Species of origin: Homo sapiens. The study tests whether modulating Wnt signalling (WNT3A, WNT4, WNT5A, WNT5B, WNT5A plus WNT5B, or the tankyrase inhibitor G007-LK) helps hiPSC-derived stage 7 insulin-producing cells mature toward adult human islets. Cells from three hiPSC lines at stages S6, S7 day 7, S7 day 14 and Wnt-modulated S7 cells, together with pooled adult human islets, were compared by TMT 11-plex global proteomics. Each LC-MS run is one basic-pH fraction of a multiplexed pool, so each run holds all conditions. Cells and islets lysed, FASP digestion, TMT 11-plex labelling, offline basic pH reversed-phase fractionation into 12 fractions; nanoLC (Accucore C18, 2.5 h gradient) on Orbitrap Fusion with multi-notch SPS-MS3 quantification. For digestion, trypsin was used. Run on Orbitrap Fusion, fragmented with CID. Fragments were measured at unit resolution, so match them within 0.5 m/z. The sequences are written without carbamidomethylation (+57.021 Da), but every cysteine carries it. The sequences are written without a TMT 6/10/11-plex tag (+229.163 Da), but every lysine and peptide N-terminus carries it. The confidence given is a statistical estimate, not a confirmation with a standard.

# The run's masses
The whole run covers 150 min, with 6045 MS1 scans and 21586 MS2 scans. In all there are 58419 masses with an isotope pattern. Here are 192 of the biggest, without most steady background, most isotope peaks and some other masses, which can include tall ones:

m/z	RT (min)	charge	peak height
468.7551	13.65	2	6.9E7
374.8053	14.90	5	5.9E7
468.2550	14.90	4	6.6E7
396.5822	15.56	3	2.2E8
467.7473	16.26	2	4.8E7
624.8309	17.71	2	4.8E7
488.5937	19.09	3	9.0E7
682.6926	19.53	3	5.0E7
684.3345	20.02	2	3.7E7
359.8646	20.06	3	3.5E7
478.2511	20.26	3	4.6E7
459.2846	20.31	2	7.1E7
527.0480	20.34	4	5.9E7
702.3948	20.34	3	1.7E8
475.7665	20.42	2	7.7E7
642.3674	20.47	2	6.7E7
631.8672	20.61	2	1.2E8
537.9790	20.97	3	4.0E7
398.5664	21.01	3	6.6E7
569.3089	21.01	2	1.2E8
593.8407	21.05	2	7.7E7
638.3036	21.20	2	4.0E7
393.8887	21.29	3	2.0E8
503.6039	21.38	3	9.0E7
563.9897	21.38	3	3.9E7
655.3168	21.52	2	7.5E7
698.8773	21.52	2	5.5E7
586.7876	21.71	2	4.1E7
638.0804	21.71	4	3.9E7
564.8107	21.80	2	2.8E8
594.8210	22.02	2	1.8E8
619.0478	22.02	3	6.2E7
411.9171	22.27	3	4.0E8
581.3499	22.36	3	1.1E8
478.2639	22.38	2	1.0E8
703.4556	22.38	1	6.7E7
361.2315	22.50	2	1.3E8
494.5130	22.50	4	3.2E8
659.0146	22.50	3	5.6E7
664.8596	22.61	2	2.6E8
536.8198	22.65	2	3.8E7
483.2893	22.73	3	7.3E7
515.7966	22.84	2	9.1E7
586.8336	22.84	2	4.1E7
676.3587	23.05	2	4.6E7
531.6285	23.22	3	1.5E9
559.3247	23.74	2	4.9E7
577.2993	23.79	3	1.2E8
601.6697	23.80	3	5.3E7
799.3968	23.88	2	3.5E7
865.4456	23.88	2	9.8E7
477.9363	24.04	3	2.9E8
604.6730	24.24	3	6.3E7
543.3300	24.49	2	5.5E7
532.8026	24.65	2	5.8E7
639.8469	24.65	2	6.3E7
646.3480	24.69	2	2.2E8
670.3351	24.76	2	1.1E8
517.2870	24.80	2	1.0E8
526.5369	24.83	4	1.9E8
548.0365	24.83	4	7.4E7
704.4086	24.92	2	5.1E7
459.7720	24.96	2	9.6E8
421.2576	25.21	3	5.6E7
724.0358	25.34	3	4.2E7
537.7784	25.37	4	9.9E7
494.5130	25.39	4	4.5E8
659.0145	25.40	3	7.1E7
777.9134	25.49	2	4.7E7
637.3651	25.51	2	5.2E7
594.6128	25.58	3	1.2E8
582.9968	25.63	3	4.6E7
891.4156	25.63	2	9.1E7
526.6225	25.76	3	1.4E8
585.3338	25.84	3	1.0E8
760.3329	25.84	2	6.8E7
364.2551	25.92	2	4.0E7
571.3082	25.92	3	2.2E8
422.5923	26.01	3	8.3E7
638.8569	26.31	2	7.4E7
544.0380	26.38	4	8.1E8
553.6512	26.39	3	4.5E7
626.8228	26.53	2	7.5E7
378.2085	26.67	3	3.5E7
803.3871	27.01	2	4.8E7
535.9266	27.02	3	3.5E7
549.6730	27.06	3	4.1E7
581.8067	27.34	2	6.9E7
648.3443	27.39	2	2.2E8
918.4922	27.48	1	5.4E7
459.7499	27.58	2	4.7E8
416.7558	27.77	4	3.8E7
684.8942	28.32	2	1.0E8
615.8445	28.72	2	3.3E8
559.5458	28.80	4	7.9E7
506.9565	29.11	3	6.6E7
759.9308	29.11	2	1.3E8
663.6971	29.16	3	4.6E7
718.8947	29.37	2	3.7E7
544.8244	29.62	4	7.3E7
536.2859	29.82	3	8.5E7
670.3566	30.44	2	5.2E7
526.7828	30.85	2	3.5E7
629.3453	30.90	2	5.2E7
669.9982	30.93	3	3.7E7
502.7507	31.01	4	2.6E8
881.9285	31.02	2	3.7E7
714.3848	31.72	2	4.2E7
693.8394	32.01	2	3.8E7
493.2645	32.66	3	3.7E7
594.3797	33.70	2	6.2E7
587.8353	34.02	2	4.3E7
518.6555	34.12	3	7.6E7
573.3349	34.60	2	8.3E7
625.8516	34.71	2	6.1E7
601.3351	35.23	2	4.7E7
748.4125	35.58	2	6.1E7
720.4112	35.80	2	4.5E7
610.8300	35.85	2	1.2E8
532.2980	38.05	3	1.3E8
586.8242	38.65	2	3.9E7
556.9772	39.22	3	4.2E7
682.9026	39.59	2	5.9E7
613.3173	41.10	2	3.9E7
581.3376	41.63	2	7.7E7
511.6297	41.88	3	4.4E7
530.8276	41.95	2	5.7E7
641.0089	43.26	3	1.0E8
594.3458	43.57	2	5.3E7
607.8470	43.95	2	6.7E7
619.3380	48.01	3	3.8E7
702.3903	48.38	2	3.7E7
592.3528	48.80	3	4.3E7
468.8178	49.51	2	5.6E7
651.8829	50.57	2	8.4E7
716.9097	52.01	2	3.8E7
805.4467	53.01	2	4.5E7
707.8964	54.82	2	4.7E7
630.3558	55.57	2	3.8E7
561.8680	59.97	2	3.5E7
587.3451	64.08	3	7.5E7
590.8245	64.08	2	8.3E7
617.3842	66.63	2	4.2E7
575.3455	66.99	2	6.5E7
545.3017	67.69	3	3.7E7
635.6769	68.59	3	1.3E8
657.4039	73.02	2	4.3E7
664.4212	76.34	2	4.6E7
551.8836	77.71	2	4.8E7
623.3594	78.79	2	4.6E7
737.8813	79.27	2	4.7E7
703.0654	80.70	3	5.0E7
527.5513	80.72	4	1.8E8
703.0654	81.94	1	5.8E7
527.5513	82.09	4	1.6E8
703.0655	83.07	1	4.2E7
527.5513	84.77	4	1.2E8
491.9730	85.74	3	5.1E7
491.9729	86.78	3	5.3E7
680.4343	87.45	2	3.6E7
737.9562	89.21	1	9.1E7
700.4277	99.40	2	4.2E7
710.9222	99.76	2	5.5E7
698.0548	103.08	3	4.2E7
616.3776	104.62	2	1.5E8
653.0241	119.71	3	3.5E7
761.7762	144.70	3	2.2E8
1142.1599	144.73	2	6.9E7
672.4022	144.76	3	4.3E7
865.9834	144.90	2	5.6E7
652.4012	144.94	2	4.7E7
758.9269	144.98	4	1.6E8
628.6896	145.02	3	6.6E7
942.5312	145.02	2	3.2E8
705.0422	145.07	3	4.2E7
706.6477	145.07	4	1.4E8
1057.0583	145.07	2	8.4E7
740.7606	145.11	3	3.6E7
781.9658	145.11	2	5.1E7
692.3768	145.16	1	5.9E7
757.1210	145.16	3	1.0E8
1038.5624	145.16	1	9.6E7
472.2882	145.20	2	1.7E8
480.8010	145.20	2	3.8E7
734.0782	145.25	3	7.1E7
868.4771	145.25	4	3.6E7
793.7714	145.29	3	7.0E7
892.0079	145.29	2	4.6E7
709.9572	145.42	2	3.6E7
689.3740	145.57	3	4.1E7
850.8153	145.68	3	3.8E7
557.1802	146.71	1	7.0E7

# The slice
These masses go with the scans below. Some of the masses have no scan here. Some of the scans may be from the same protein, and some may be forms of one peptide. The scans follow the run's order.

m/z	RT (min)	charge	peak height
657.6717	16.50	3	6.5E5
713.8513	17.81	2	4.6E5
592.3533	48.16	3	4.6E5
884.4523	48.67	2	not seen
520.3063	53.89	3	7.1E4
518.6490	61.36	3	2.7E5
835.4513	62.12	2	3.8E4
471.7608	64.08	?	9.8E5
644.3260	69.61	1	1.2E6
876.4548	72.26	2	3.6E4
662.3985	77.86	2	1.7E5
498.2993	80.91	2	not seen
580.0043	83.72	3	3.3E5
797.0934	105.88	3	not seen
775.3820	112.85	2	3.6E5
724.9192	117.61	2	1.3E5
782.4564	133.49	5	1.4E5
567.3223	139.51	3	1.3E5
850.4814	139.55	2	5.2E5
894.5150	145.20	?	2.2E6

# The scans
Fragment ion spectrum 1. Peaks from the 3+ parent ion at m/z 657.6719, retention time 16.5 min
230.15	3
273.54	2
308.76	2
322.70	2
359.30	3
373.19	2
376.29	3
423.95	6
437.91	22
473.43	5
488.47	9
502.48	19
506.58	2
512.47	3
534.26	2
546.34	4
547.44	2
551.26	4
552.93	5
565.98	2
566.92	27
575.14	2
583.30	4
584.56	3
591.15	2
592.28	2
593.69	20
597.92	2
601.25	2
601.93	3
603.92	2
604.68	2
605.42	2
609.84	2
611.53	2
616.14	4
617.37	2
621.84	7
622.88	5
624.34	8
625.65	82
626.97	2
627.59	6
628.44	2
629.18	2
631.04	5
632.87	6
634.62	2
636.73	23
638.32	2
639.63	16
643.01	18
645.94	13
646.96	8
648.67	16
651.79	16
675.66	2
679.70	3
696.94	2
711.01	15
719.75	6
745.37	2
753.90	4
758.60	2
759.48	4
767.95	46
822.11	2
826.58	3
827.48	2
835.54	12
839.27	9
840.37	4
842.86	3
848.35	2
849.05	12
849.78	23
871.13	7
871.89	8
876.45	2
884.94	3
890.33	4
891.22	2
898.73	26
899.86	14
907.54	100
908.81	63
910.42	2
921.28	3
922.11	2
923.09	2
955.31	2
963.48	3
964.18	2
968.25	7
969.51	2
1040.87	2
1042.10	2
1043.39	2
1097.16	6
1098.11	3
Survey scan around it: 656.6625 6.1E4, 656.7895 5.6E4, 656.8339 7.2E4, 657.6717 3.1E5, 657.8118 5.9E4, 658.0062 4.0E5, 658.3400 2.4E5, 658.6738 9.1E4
Ions assigned:
551.26: y4
839.27: y6
842.86: y11(2+)
745.37: b3
437.91: b4(2+)
502.48: b5(2+)
566.92: b6(2+)
711.01: b8(2+)
767.95: b9(2+)
849.78: b10(2+)
898.73: b11(2+)
651.79: p-18(3+)
840.37: y6 isotope
Sequence: GKTEEECQNYVR
Match confidence: 0.99
Protein: Semaphorin-5B (SEMA5B, Q9P283)

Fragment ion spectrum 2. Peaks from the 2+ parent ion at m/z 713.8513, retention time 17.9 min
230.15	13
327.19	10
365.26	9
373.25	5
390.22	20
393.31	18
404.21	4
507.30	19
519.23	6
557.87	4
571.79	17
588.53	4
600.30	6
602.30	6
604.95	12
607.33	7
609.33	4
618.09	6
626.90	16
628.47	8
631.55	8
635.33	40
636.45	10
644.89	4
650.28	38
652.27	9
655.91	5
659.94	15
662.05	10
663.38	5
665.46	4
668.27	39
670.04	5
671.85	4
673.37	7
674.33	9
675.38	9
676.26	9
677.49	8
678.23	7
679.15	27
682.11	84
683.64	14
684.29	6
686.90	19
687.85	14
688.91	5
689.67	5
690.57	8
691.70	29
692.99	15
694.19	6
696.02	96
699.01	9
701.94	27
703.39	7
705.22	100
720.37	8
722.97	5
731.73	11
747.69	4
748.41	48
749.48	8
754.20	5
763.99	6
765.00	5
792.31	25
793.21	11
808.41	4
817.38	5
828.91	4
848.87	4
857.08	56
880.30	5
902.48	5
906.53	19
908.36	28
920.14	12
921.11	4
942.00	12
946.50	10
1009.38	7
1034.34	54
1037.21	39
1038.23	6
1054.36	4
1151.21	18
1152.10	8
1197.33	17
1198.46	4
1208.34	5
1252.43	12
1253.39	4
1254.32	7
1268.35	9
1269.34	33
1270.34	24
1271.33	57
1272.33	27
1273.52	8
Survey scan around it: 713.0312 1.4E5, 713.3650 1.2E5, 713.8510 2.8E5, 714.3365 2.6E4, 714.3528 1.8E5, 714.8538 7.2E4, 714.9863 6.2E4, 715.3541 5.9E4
Ions assigned:
390.22: y3
519.23: y4
679.15: y5
792.31: y6
920.14: y7
1034.34: y8
393.31: b1
507.30: b2
635.33: b3
748.41: b4
908.36: b5
1037.21: b6
1252.43: b8
373.25: y3-17
902.48: y7-18
365.26: a1
607.33: a3
705.22: p-18(2+)
636.45: b3 isotope
749.48: b4 isotope
793.21: y6 isotope
921.11: y7 isotope
1038.23: b6 isotope
1253.39: b8 isotope
Sequence: YNQICENTR
Match confidence: 0.99
Protein: Hemicentin-1 (HMCN1, Q96RW7)

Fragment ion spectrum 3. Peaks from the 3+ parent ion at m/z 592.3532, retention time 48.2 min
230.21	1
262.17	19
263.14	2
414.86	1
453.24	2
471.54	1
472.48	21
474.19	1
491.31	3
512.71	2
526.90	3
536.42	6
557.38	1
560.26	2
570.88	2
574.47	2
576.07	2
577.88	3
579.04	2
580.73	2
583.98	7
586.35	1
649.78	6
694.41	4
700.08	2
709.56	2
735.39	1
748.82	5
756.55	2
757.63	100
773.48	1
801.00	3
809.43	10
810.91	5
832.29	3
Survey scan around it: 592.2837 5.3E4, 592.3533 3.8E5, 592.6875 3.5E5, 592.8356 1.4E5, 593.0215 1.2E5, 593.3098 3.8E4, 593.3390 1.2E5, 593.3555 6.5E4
Ions assigned:
262.17: y2
832.29: y7
472.48: b4(2+)
536.42: b5(2+)
700.08: b8(2+)
757.63: b9(2+)
801.00: b10(2+)
453.24: b2-18
583.98: b6-18(2+)
Sequence: QIKDQILTDSR
Match confidence: 0.99
Protein: WASH complex subunit 5 (WASHC5, Q12768)

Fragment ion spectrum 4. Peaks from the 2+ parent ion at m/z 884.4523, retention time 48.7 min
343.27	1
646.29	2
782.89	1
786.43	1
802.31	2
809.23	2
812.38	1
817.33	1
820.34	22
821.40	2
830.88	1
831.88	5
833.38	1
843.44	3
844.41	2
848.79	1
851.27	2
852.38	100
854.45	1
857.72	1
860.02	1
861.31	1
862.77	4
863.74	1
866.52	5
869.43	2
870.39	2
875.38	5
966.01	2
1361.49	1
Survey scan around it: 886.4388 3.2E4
Ions assigned:
875.38: p-18(2+)
Sequence: IM(+15.99)GGASANEM(+15.99)LLSGR
Match confidence: 0.60
Protein: Chromodomain Y-like protein (CDYL, Q9Y232), if the peptide is right

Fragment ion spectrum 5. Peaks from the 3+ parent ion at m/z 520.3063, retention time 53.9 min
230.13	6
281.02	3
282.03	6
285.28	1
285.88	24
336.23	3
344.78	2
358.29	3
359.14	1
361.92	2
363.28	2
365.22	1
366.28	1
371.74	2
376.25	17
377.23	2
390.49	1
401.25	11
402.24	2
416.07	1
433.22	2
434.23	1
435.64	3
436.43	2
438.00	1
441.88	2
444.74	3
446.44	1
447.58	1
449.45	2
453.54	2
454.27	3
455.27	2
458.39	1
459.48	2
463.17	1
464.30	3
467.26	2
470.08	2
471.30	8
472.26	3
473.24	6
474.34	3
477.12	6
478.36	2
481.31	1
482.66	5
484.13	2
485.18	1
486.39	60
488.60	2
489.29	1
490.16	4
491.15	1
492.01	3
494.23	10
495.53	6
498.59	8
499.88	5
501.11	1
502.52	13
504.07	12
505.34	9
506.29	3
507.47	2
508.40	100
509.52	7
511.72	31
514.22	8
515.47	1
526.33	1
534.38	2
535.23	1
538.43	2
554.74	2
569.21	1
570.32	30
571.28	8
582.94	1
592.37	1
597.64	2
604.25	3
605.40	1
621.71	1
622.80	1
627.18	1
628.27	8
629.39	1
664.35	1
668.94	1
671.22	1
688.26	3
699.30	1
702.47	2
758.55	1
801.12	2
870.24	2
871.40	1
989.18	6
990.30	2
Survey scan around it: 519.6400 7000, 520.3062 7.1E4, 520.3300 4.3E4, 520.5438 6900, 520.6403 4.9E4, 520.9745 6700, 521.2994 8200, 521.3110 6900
Ions assigned:
376.25: y1
473.24: y2
570.32: y3
285.88: y3(2+)
688.26: b4
401.25: b5(2+)
444.74: b6(2+)
358.29: y1-18
486.39: b7-18(2+)
514.22: p-18(3+)
377.23: y1 isotope
571.28: y3 isotope
Sequence: GQCILSTPPK
Match confidence: 0.99
Protein: RAB6A-GEF complex partner protein 2 (RGP1, Q92546)

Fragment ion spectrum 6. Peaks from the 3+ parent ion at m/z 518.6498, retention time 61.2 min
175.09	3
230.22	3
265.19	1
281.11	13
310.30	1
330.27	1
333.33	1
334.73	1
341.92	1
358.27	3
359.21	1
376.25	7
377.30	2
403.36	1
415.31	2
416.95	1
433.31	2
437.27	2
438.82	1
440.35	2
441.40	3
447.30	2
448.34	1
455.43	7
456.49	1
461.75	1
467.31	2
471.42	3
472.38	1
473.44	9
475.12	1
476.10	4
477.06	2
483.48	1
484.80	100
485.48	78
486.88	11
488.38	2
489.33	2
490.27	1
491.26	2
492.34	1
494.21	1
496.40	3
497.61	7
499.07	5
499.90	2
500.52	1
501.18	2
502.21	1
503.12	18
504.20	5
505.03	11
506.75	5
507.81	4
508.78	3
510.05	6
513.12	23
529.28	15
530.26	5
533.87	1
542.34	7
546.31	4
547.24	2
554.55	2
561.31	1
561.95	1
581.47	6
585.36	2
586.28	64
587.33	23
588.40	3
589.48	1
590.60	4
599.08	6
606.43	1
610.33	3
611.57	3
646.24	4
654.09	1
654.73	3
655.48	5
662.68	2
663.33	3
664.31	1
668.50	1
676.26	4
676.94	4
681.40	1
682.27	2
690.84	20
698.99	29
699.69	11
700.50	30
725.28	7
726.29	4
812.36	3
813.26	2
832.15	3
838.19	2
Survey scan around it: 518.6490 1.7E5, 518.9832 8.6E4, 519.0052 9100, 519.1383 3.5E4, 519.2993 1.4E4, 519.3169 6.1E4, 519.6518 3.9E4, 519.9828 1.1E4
Ions assigned:
175.09: y1
529.28: y5
484.80: y9(2+)
542.34: y10(2+)
358.27: b1
471.42: b2
586.28: b3
812.36: b5
690.84: b11(2+)
530.26: y5 isotope
587.33: b3 isotope
Sequence: QIDILGRPVSAR
Match confidence: 0.99
Protein: Zinc finger protein with KRAB and SCAN domains 8 (ZKSCAN8, Q15776)

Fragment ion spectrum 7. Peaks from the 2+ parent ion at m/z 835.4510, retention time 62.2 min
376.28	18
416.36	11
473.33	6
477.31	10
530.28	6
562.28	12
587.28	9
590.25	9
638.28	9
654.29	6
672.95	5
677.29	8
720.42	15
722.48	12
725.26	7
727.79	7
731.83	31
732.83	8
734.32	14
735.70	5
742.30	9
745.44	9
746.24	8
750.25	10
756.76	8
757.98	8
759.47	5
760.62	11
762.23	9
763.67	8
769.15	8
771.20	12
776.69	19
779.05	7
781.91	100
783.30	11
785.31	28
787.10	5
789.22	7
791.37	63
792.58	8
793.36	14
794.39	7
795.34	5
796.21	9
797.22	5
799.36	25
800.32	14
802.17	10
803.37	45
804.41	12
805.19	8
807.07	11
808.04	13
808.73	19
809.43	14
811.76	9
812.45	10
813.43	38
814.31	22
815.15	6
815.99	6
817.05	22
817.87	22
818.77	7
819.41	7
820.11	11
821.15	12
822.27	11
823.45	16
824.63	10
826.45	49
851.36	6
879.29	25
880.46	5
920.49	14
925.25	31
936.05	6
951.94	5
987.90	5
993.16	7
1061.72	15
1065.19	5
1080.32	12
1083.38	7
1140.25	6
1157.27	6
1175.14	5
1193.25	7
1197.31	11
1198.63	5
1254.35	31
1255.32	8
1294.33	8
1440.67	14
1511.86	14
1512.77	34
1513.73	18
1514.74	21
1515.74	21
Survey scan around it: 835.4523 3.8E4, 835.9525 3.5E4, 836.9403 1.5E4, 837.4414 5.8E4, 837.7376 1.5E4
Ions assigned:
376.28: y1
477.31: y2
590.25: y3
677.29: y4
734.32: y5
791.37: y6
920.49: y7
1083.38: y8
1254.35: y11
416.36: b1
473.33: b2
530.28: b3
587.28: b4
750.25: b5
879.29: b6
1080.32: b9
1294.33: b11
851.36: a6
826.45: p-18(2+)
880.46: b6 isotope
1255.32: y11 isotope
Sequence: WGGGYEGGSLTK
Match confidence: 0.99
Protein: Diacylglycerol kinase gamma (DGKG, P49619)

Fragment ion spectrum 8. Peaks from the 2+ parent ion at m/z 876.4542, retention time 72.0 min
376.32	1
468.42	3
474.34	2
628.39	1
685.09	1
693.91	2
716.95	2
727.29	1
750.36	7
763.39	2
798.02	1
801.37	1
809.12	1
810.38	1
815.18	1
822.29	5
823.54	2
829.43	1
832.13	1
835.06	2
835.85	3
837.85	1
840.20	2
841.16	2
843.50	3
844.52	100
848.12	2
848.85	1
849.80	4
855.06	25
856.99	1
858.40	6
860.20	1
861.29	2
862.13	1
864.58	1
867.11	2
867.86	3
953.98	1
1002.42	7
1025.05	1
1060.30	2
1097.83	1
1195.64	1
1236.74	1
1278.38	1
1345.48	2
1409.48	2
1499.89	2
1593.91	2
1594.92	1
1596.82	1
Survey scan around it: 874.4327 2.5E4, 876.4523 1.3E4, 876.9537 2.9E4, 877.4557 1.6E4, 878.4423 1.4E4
Ions assigned:
468.42: y8(2+)
Sequence: IMGGASANEM(+15.99)LLSGR
Match confidence: 0.85
Protein: Chromodomain Y-like protein (CDYL, Q9Y232)

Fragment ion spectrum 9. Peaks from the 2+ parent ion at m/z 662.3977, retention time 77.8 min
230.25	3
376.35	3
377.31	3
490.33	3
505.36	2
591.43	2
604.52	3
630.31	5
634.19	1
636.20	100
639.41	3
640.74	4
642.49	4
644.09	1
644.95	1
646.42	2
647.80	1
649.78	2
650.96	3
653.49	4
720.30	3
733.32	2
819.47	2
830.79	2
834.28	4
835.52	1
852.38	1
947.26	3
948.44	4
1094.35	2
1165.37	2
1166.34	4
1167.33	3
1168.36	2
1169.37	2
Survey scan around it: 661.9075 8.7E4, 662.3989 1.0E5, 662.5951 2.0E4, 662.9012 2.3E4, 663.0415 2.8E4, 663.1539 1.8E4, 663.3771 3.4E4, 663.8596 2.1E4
Ions assigned:
376.35: y1
505.36: y2
604.52: y3
733.32: y4
834.28: y5
490.33: b2
720.30: b4
819.47: b5
948.44: b6
653.49: p-18(2+)
Sequence: FITEVEK
Match confidence: 0.70
Lower-ranked matches: FLTEVEK (confidence 0.25)
Protein: YLP motif-containing protein 1 (YLPM1, P49750) (or a close relative)

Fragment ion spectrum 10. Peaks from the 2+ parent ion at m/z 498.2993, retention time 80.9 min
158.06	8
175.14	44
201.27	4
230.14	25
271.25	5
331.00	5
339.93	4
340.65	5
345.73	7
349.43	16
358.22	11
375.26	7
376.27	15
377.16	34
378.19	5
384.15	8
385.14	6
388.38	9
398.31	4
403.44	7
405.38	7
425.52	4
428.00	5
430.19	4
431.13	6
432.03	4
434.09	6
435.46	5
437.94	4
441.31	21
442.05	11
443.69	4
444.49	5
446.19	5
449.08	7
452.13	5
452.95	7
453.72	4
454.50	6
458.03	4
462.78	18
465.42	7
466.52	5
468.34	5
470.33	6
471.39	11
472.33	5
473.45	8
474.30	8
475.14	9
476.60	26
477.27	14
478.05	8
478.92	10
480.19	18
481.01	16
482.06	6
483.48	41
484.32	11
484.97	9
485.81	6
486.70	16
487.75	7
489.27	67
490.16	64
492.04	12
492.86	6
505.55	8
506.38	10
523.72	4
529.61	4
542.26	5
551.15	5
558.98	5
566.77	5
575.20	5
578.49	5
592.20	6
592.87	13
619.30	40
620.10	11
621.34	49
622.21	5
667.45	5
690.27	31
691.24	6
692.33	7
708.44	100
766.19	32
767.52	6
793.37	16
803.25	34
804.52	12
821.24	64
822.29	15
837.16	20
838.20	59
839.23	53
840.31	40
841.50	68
Ions assigned: -
Sequence: not identified

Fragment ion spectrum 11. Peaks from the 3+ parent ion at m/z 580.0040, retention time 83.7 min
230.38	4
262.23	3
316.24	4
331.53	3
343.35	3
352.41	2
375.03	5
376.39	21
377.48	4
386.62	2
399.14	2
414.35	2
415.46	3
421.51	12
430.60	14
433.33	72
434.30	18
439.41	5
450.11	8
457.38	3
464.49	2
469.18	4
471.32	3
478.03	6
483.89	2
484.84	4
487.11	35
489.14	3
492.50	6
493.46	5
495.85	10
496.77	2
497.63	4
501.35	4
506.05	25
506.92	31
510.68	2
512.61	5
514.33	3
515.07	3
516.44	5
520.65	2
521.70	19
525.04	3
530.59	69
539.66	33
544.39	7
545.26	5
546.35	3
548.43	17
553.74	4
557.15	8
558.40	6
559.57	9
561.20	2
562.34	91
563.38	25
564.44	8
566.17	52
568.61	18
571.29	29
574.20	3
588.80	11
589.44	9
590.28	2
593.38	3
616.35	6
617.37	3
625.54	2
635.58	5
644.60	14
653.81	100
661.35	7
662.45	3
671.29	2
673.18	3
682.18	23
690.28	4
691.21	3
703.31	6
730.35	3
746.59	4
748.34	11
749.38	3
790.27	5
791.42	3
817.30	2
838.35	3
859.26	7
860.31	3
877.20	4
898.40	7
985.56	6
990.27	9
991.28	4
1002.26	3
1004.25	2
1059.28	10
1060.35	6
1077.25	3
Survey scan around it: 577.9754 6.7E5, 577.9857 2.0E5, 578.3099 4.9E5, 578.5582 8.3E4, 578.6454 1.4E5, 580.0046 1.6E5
Ions assigned:
376.39: y1
433.33: y2
562.34: y3
661.35: y4
748.34: y5
616.35: b4
495.85: b8(2+)
539.66: b9(2+)
588.80: b10(2+)
653.81: b11(2+)
682.18: b12(2+)
487.11: b8-18(2+)
530.59: b9-18(2+)
644.60: b11-18(2+)
377.48: y1 isotope
434.30: y2 isotope
563.38: y3 isotope
617.37: b4 isotope
662.45: y4 isotope
749.38: y5 isotope
Sequence: VSSLSSSLSVEGK
Match confidence: 0.99
Protein: Transcription factor Gibbin (AHDC1, Q5TGY3)

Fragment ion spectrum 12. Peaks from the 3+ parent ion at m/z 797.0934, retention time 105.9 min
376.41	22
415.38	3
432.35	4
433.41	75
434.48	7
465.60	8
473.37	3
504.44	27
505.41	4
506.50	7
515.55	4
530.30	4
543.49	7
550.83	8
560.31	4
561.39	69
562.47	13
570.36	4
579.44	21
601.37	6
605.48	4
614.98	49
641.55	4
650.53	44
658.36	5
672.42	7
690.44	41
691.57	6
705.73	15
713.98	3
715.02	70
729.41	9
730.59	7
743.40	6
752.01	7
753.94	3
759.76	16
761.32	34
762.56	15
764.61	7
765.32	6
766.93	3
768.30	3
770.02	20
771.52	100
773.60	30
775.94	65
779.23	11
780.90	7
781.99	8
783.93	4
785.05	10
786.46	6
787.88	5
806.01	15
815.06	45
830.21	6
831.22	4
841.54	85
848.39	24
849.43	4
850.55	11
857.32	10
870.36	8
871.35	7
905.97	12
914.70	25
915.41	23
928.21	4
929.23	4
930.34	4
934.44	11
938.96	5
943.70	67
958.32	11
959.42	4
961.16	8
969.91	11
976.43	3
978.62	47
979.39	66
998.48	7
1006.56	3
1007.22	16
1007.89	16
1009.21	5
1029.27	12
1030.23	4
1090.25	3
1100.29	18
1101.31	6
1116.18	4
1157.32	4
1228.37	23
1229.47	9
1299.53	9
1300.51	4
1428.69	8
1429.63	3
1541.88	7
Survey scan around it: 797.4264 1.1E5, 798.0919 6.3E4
Ions assigned:
376.41: y1
433.41: y2
504.44: y3
561.39: y4
690.44: y5
761.32: y6
848.39: y7
766.93: y15(2+)
857.32: b7
958.32: b8
550.83: b10(2+)
579.44: b11(2+)
614.98: b12(2+)
1299.53: b13
650.53: b13(2+)
1428.69: b14
715.02: b14(2+)
1541.88: b15
771.52: b15(2+)
815.06: b16(2+)
850.55: b17(2+)
915.41: b18(2+)
943.70: b19(2+)
979.39: b20(2+)
1007.89: b21(2+)
743.40: y6-18
806.01: b16-18(2+)
841.54: b17-18(2+)
905.97: b18-18(2+)
934.44: b19-18(2+)
969.91: b20-18(2+)
434.48: y2 isotope
505.41: y3 isotope
562.47: y4 isotope
691.57: y5 isotope
849.43: y7 isotope
959.42: b8 isotope
1300.51: b13 isotope
1429.63: b14 isotope
Sequence: GPADSLSTAAGAAELSAEGAGK
Match confidence: 0.99
Protein: Interferon regulatory factor 2-binding protein 2 (IRF2BP2, Q7Z5L9)

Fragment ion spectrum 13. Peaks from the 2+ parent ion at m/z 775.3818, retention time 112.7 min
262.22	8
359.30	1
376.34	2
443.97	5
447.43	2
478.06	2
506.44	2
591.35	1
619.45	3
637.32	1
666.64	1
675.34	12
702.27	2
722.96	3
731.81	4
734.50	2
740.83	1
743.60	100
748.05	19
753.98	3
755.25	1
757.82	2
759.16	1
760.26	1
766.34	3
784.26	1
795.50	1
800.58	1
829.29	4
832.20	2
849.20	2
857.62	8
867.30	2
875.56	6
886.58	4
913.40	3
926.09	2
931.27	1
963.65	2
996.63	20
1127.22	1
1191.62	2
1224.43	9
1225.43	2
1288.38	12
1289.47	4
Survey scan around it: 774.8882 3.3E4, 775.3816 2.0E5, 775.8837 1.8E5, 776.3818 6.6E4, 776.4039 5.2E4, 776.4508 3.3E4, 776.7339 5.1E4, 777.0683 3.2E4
Ions assigned:
262.22: y2
506.44: b2
619.45: b3
1288.38: b8
1289.47: b8 isotope
Sequence: EFIM(+15.99)FPYDSR
Match confidence: 0.99
Protein: Protein TASOR (TASOR, Q9UK61)

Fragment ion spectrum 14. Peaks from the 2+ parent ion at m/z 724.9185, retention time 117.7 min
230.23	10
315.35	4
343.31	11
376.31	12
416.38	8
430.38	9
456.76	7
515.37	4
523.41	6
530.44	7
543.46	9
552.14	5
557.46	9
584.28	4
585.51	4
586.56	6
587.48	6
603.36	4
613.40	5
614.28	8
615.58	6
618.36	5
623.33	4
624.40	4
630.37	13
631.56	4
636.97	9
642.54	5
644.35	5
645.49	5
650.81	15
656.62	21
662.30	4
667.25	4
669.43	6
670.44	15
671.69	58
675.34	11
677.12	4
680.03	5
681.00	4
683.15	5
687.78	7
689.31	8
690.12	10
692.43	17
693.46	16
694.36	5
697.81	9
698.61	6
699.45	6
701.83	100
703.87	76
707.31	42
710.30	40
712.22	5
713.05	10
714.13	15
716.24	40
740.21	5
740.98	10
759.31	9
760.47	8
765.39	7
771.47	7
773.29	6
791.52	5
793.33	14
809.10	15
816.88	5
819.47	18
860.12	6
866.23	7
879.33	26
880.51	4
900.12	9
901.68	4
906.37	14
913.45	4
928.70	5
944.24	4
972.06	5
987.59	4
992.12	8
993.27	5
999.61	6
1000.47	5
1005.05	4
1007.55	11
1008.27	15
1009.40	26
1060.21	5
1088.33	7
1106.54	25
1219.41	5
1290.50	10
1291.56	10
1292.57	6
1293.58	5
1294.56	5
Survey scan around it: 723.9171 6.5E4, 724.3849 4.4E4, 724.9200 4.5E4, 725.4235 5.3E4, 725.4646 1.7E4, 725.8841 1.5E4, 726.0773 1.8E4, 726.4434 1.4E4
Ions assigned:
759.31: y7
906.37: y8
543.46: b3
771.47: b5-18
987.59: b7-18
315.35: a1
515.37: a3
343.31: b1 or y3
1106.54: y10 or b8
716.24: p-18(2+)
Sequence: LLSFVESTAPR
Match confidence: 0.45
Lower-ranked matches: LLSFEVSTAPR (confidence 0.10)
Protein: Isoform 2 of Ankyrin repeat domain-containing protein 18A (ANKRD18A, Q8IVF6-2), if the peptide is right

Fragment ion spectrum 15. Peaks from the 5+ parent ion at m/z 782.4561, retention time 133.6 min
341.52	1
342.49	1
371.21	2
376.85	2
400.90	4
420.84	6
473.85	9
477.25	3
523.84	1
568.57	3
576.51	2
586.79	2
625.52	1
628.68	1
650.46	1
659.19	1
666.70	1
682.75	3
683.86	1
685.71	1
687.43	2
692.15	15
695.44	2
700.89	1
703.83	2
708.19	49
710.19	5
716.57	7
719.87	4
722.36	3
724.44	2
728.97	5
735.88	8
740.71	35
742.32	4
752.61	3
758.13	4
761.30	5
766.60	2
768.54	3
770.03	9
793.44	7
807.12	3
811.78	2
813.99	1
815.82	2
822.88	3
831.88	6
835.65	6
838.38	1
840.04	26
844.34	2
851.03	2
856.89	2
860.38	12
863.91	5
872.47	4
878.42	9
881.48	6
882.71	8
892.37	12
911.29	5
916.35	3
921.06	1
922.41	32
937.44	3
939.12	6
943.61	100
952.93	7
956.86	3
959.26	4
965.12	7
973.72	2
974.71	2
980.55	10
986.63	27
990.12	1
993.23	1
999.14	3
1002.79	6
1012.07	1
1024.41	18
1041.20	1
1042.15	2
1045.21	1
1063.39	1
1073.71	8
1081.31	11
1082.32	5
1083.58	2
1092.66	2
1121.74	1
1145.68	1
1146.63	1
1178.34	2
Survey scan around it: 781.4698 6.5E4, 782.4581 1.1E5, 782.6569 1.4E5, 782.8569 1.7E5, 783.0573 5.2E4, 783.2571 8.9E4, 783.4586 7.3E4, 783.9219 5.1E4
Ions assigned:
892.37: y13(2+)
956.86: y14(2+)
1073.71: y16(2+)
943.61: y20(3+)
986.63: y21(3+)
1024.41: y22(3+)
568.57: b4
740.71: b6
952.93: b8
Sequence: GLPAGDVLEPVQKPHEGPGEM(+15.99)GKPVVIPK
Match confidence: 0.98
Protein: Polypeptide N-acetylgalactosaminyltransferase 1 (GALNT1, Q10472)

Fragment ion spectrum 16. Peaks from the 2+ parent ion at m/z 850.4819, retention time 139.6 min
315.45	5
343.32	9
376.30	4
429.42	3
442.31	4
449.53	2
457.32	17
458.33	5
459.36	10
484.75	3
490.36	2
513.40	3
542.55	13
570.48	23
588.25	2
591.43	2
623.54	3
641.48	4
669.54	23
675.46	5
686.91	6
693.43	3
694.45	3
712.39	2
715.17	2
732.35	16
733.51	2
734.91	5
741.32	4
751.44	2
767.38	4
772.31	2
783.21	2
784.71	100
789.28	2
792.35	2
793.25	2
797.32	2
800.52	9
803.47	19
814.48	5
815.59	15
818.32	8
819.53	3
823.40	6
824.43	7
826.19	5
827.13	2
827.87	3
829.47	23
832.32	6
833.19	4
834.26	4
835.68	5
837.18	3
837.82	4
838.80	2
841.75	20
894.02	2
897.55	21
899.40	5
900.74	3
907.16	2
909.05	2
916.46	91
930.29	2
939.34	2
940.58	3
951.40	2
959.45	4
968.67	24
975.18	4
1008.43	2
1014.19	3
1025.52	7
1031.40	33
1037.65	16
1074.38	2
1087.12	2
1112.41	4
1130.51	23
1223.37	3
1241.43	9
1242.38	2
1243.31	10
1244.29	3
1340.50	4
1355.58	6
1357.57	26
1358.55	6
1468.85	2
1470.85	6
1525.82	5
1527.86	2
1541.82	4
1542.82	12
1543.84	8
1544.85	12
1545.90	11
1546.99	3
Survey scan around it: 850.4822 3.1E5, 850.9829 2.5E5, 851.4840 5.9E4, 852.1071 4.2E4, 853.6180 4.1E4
Ions assigned:
459.36: y4
588.25: y5
675.46: y6
732.35: y7
803.47: y8
916.46: y9
1031.40: y10
1130.51: y11
1357.57: y13
343.32: b1
457.32: b2
570.48: b3
669.54: b4
784.71: b5
897.55: b6
968.67: b7
1025.52: b8
1468.85: b12
1525.82: b13
442.31: y4-17
899.40: y9-17
767.38: b5-17
429.42: a2
542.55: a3
641.48: a4
940.58: a7
841.75: p-18(2+)
458.33: b2 isotope
733.51: y7 isotope
1358.55: y13 isotope
Sequence: LNLVDLAGSENIGR
Match confidence: 0.99
Protein: Kinesin-like protein KIF11 (KIF11, P52732)

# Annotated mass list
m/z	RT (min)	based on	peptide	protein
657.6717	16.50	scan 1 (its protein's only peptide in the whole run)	GKTEEECQNYVR	SEMA5B (rests on one peptide)
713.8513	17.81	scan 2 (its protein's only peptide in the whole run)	YNQICENTR	HMCN1 (rests on one peptide)
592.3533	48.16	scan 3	QIKDQILTDSR	WASHC5
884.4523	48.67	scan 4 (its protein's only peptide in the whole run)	IM(+15.99)GGASANEM(+15.99)LLSGR (uncertain)	CDYL, if the peptide is right (rests on one peptide)
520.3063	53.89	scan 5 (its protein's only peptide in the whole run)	GQCILSTPPK	RGP1 (rests on one peptide)
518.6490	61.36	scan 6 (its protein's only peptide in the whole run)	QIDILGRPVSAR	ZKSCAN8 (rests on one peptide)
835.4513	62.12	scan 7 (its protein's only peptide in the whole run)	WGGGYEGGSLTK	DGKG (rests on one peptide)
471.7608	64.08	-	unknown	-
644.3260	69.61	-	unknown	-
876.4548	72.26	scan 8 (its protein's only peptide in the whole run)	IMGGASANEM(+15.99)LLSGR	CDYL (rests on one peptide)
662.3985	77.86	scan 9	FITEVEK (I or L uncertain)	YLPM1 (or a close relative)
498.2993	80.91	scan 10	unknown	-
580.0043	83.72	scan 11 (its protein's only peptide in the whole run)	VSSLSSSLSVEGK	AHDC1 (rests on one peptide)
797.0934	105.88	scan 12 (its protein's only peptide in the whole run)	GPADSLSTAAGAAELSAEGAGK	IRF2BP2 (rests on one peptide)
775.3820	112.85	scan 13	EFIM(+15.99)FPYDSR	TASOR
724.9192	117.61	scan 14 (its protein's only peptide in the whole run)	LLSFVESTAPR (only a guess)	ANKRD18A, if the peptide is right (rests on one peptide)
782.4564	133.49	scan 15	GLPAGDVLEPVQKPHEGPGEM(+15.99)GKPVVIPK	GALNT1
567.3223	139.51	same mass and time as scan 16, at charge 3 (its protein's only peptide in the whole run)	LNLVDLAGSENIGR	KIF11 (rests on one peptide)
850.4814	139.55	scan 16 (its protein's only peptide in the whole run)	LNLVDLAGSENIGR	KIF11 (rests on one peptide)
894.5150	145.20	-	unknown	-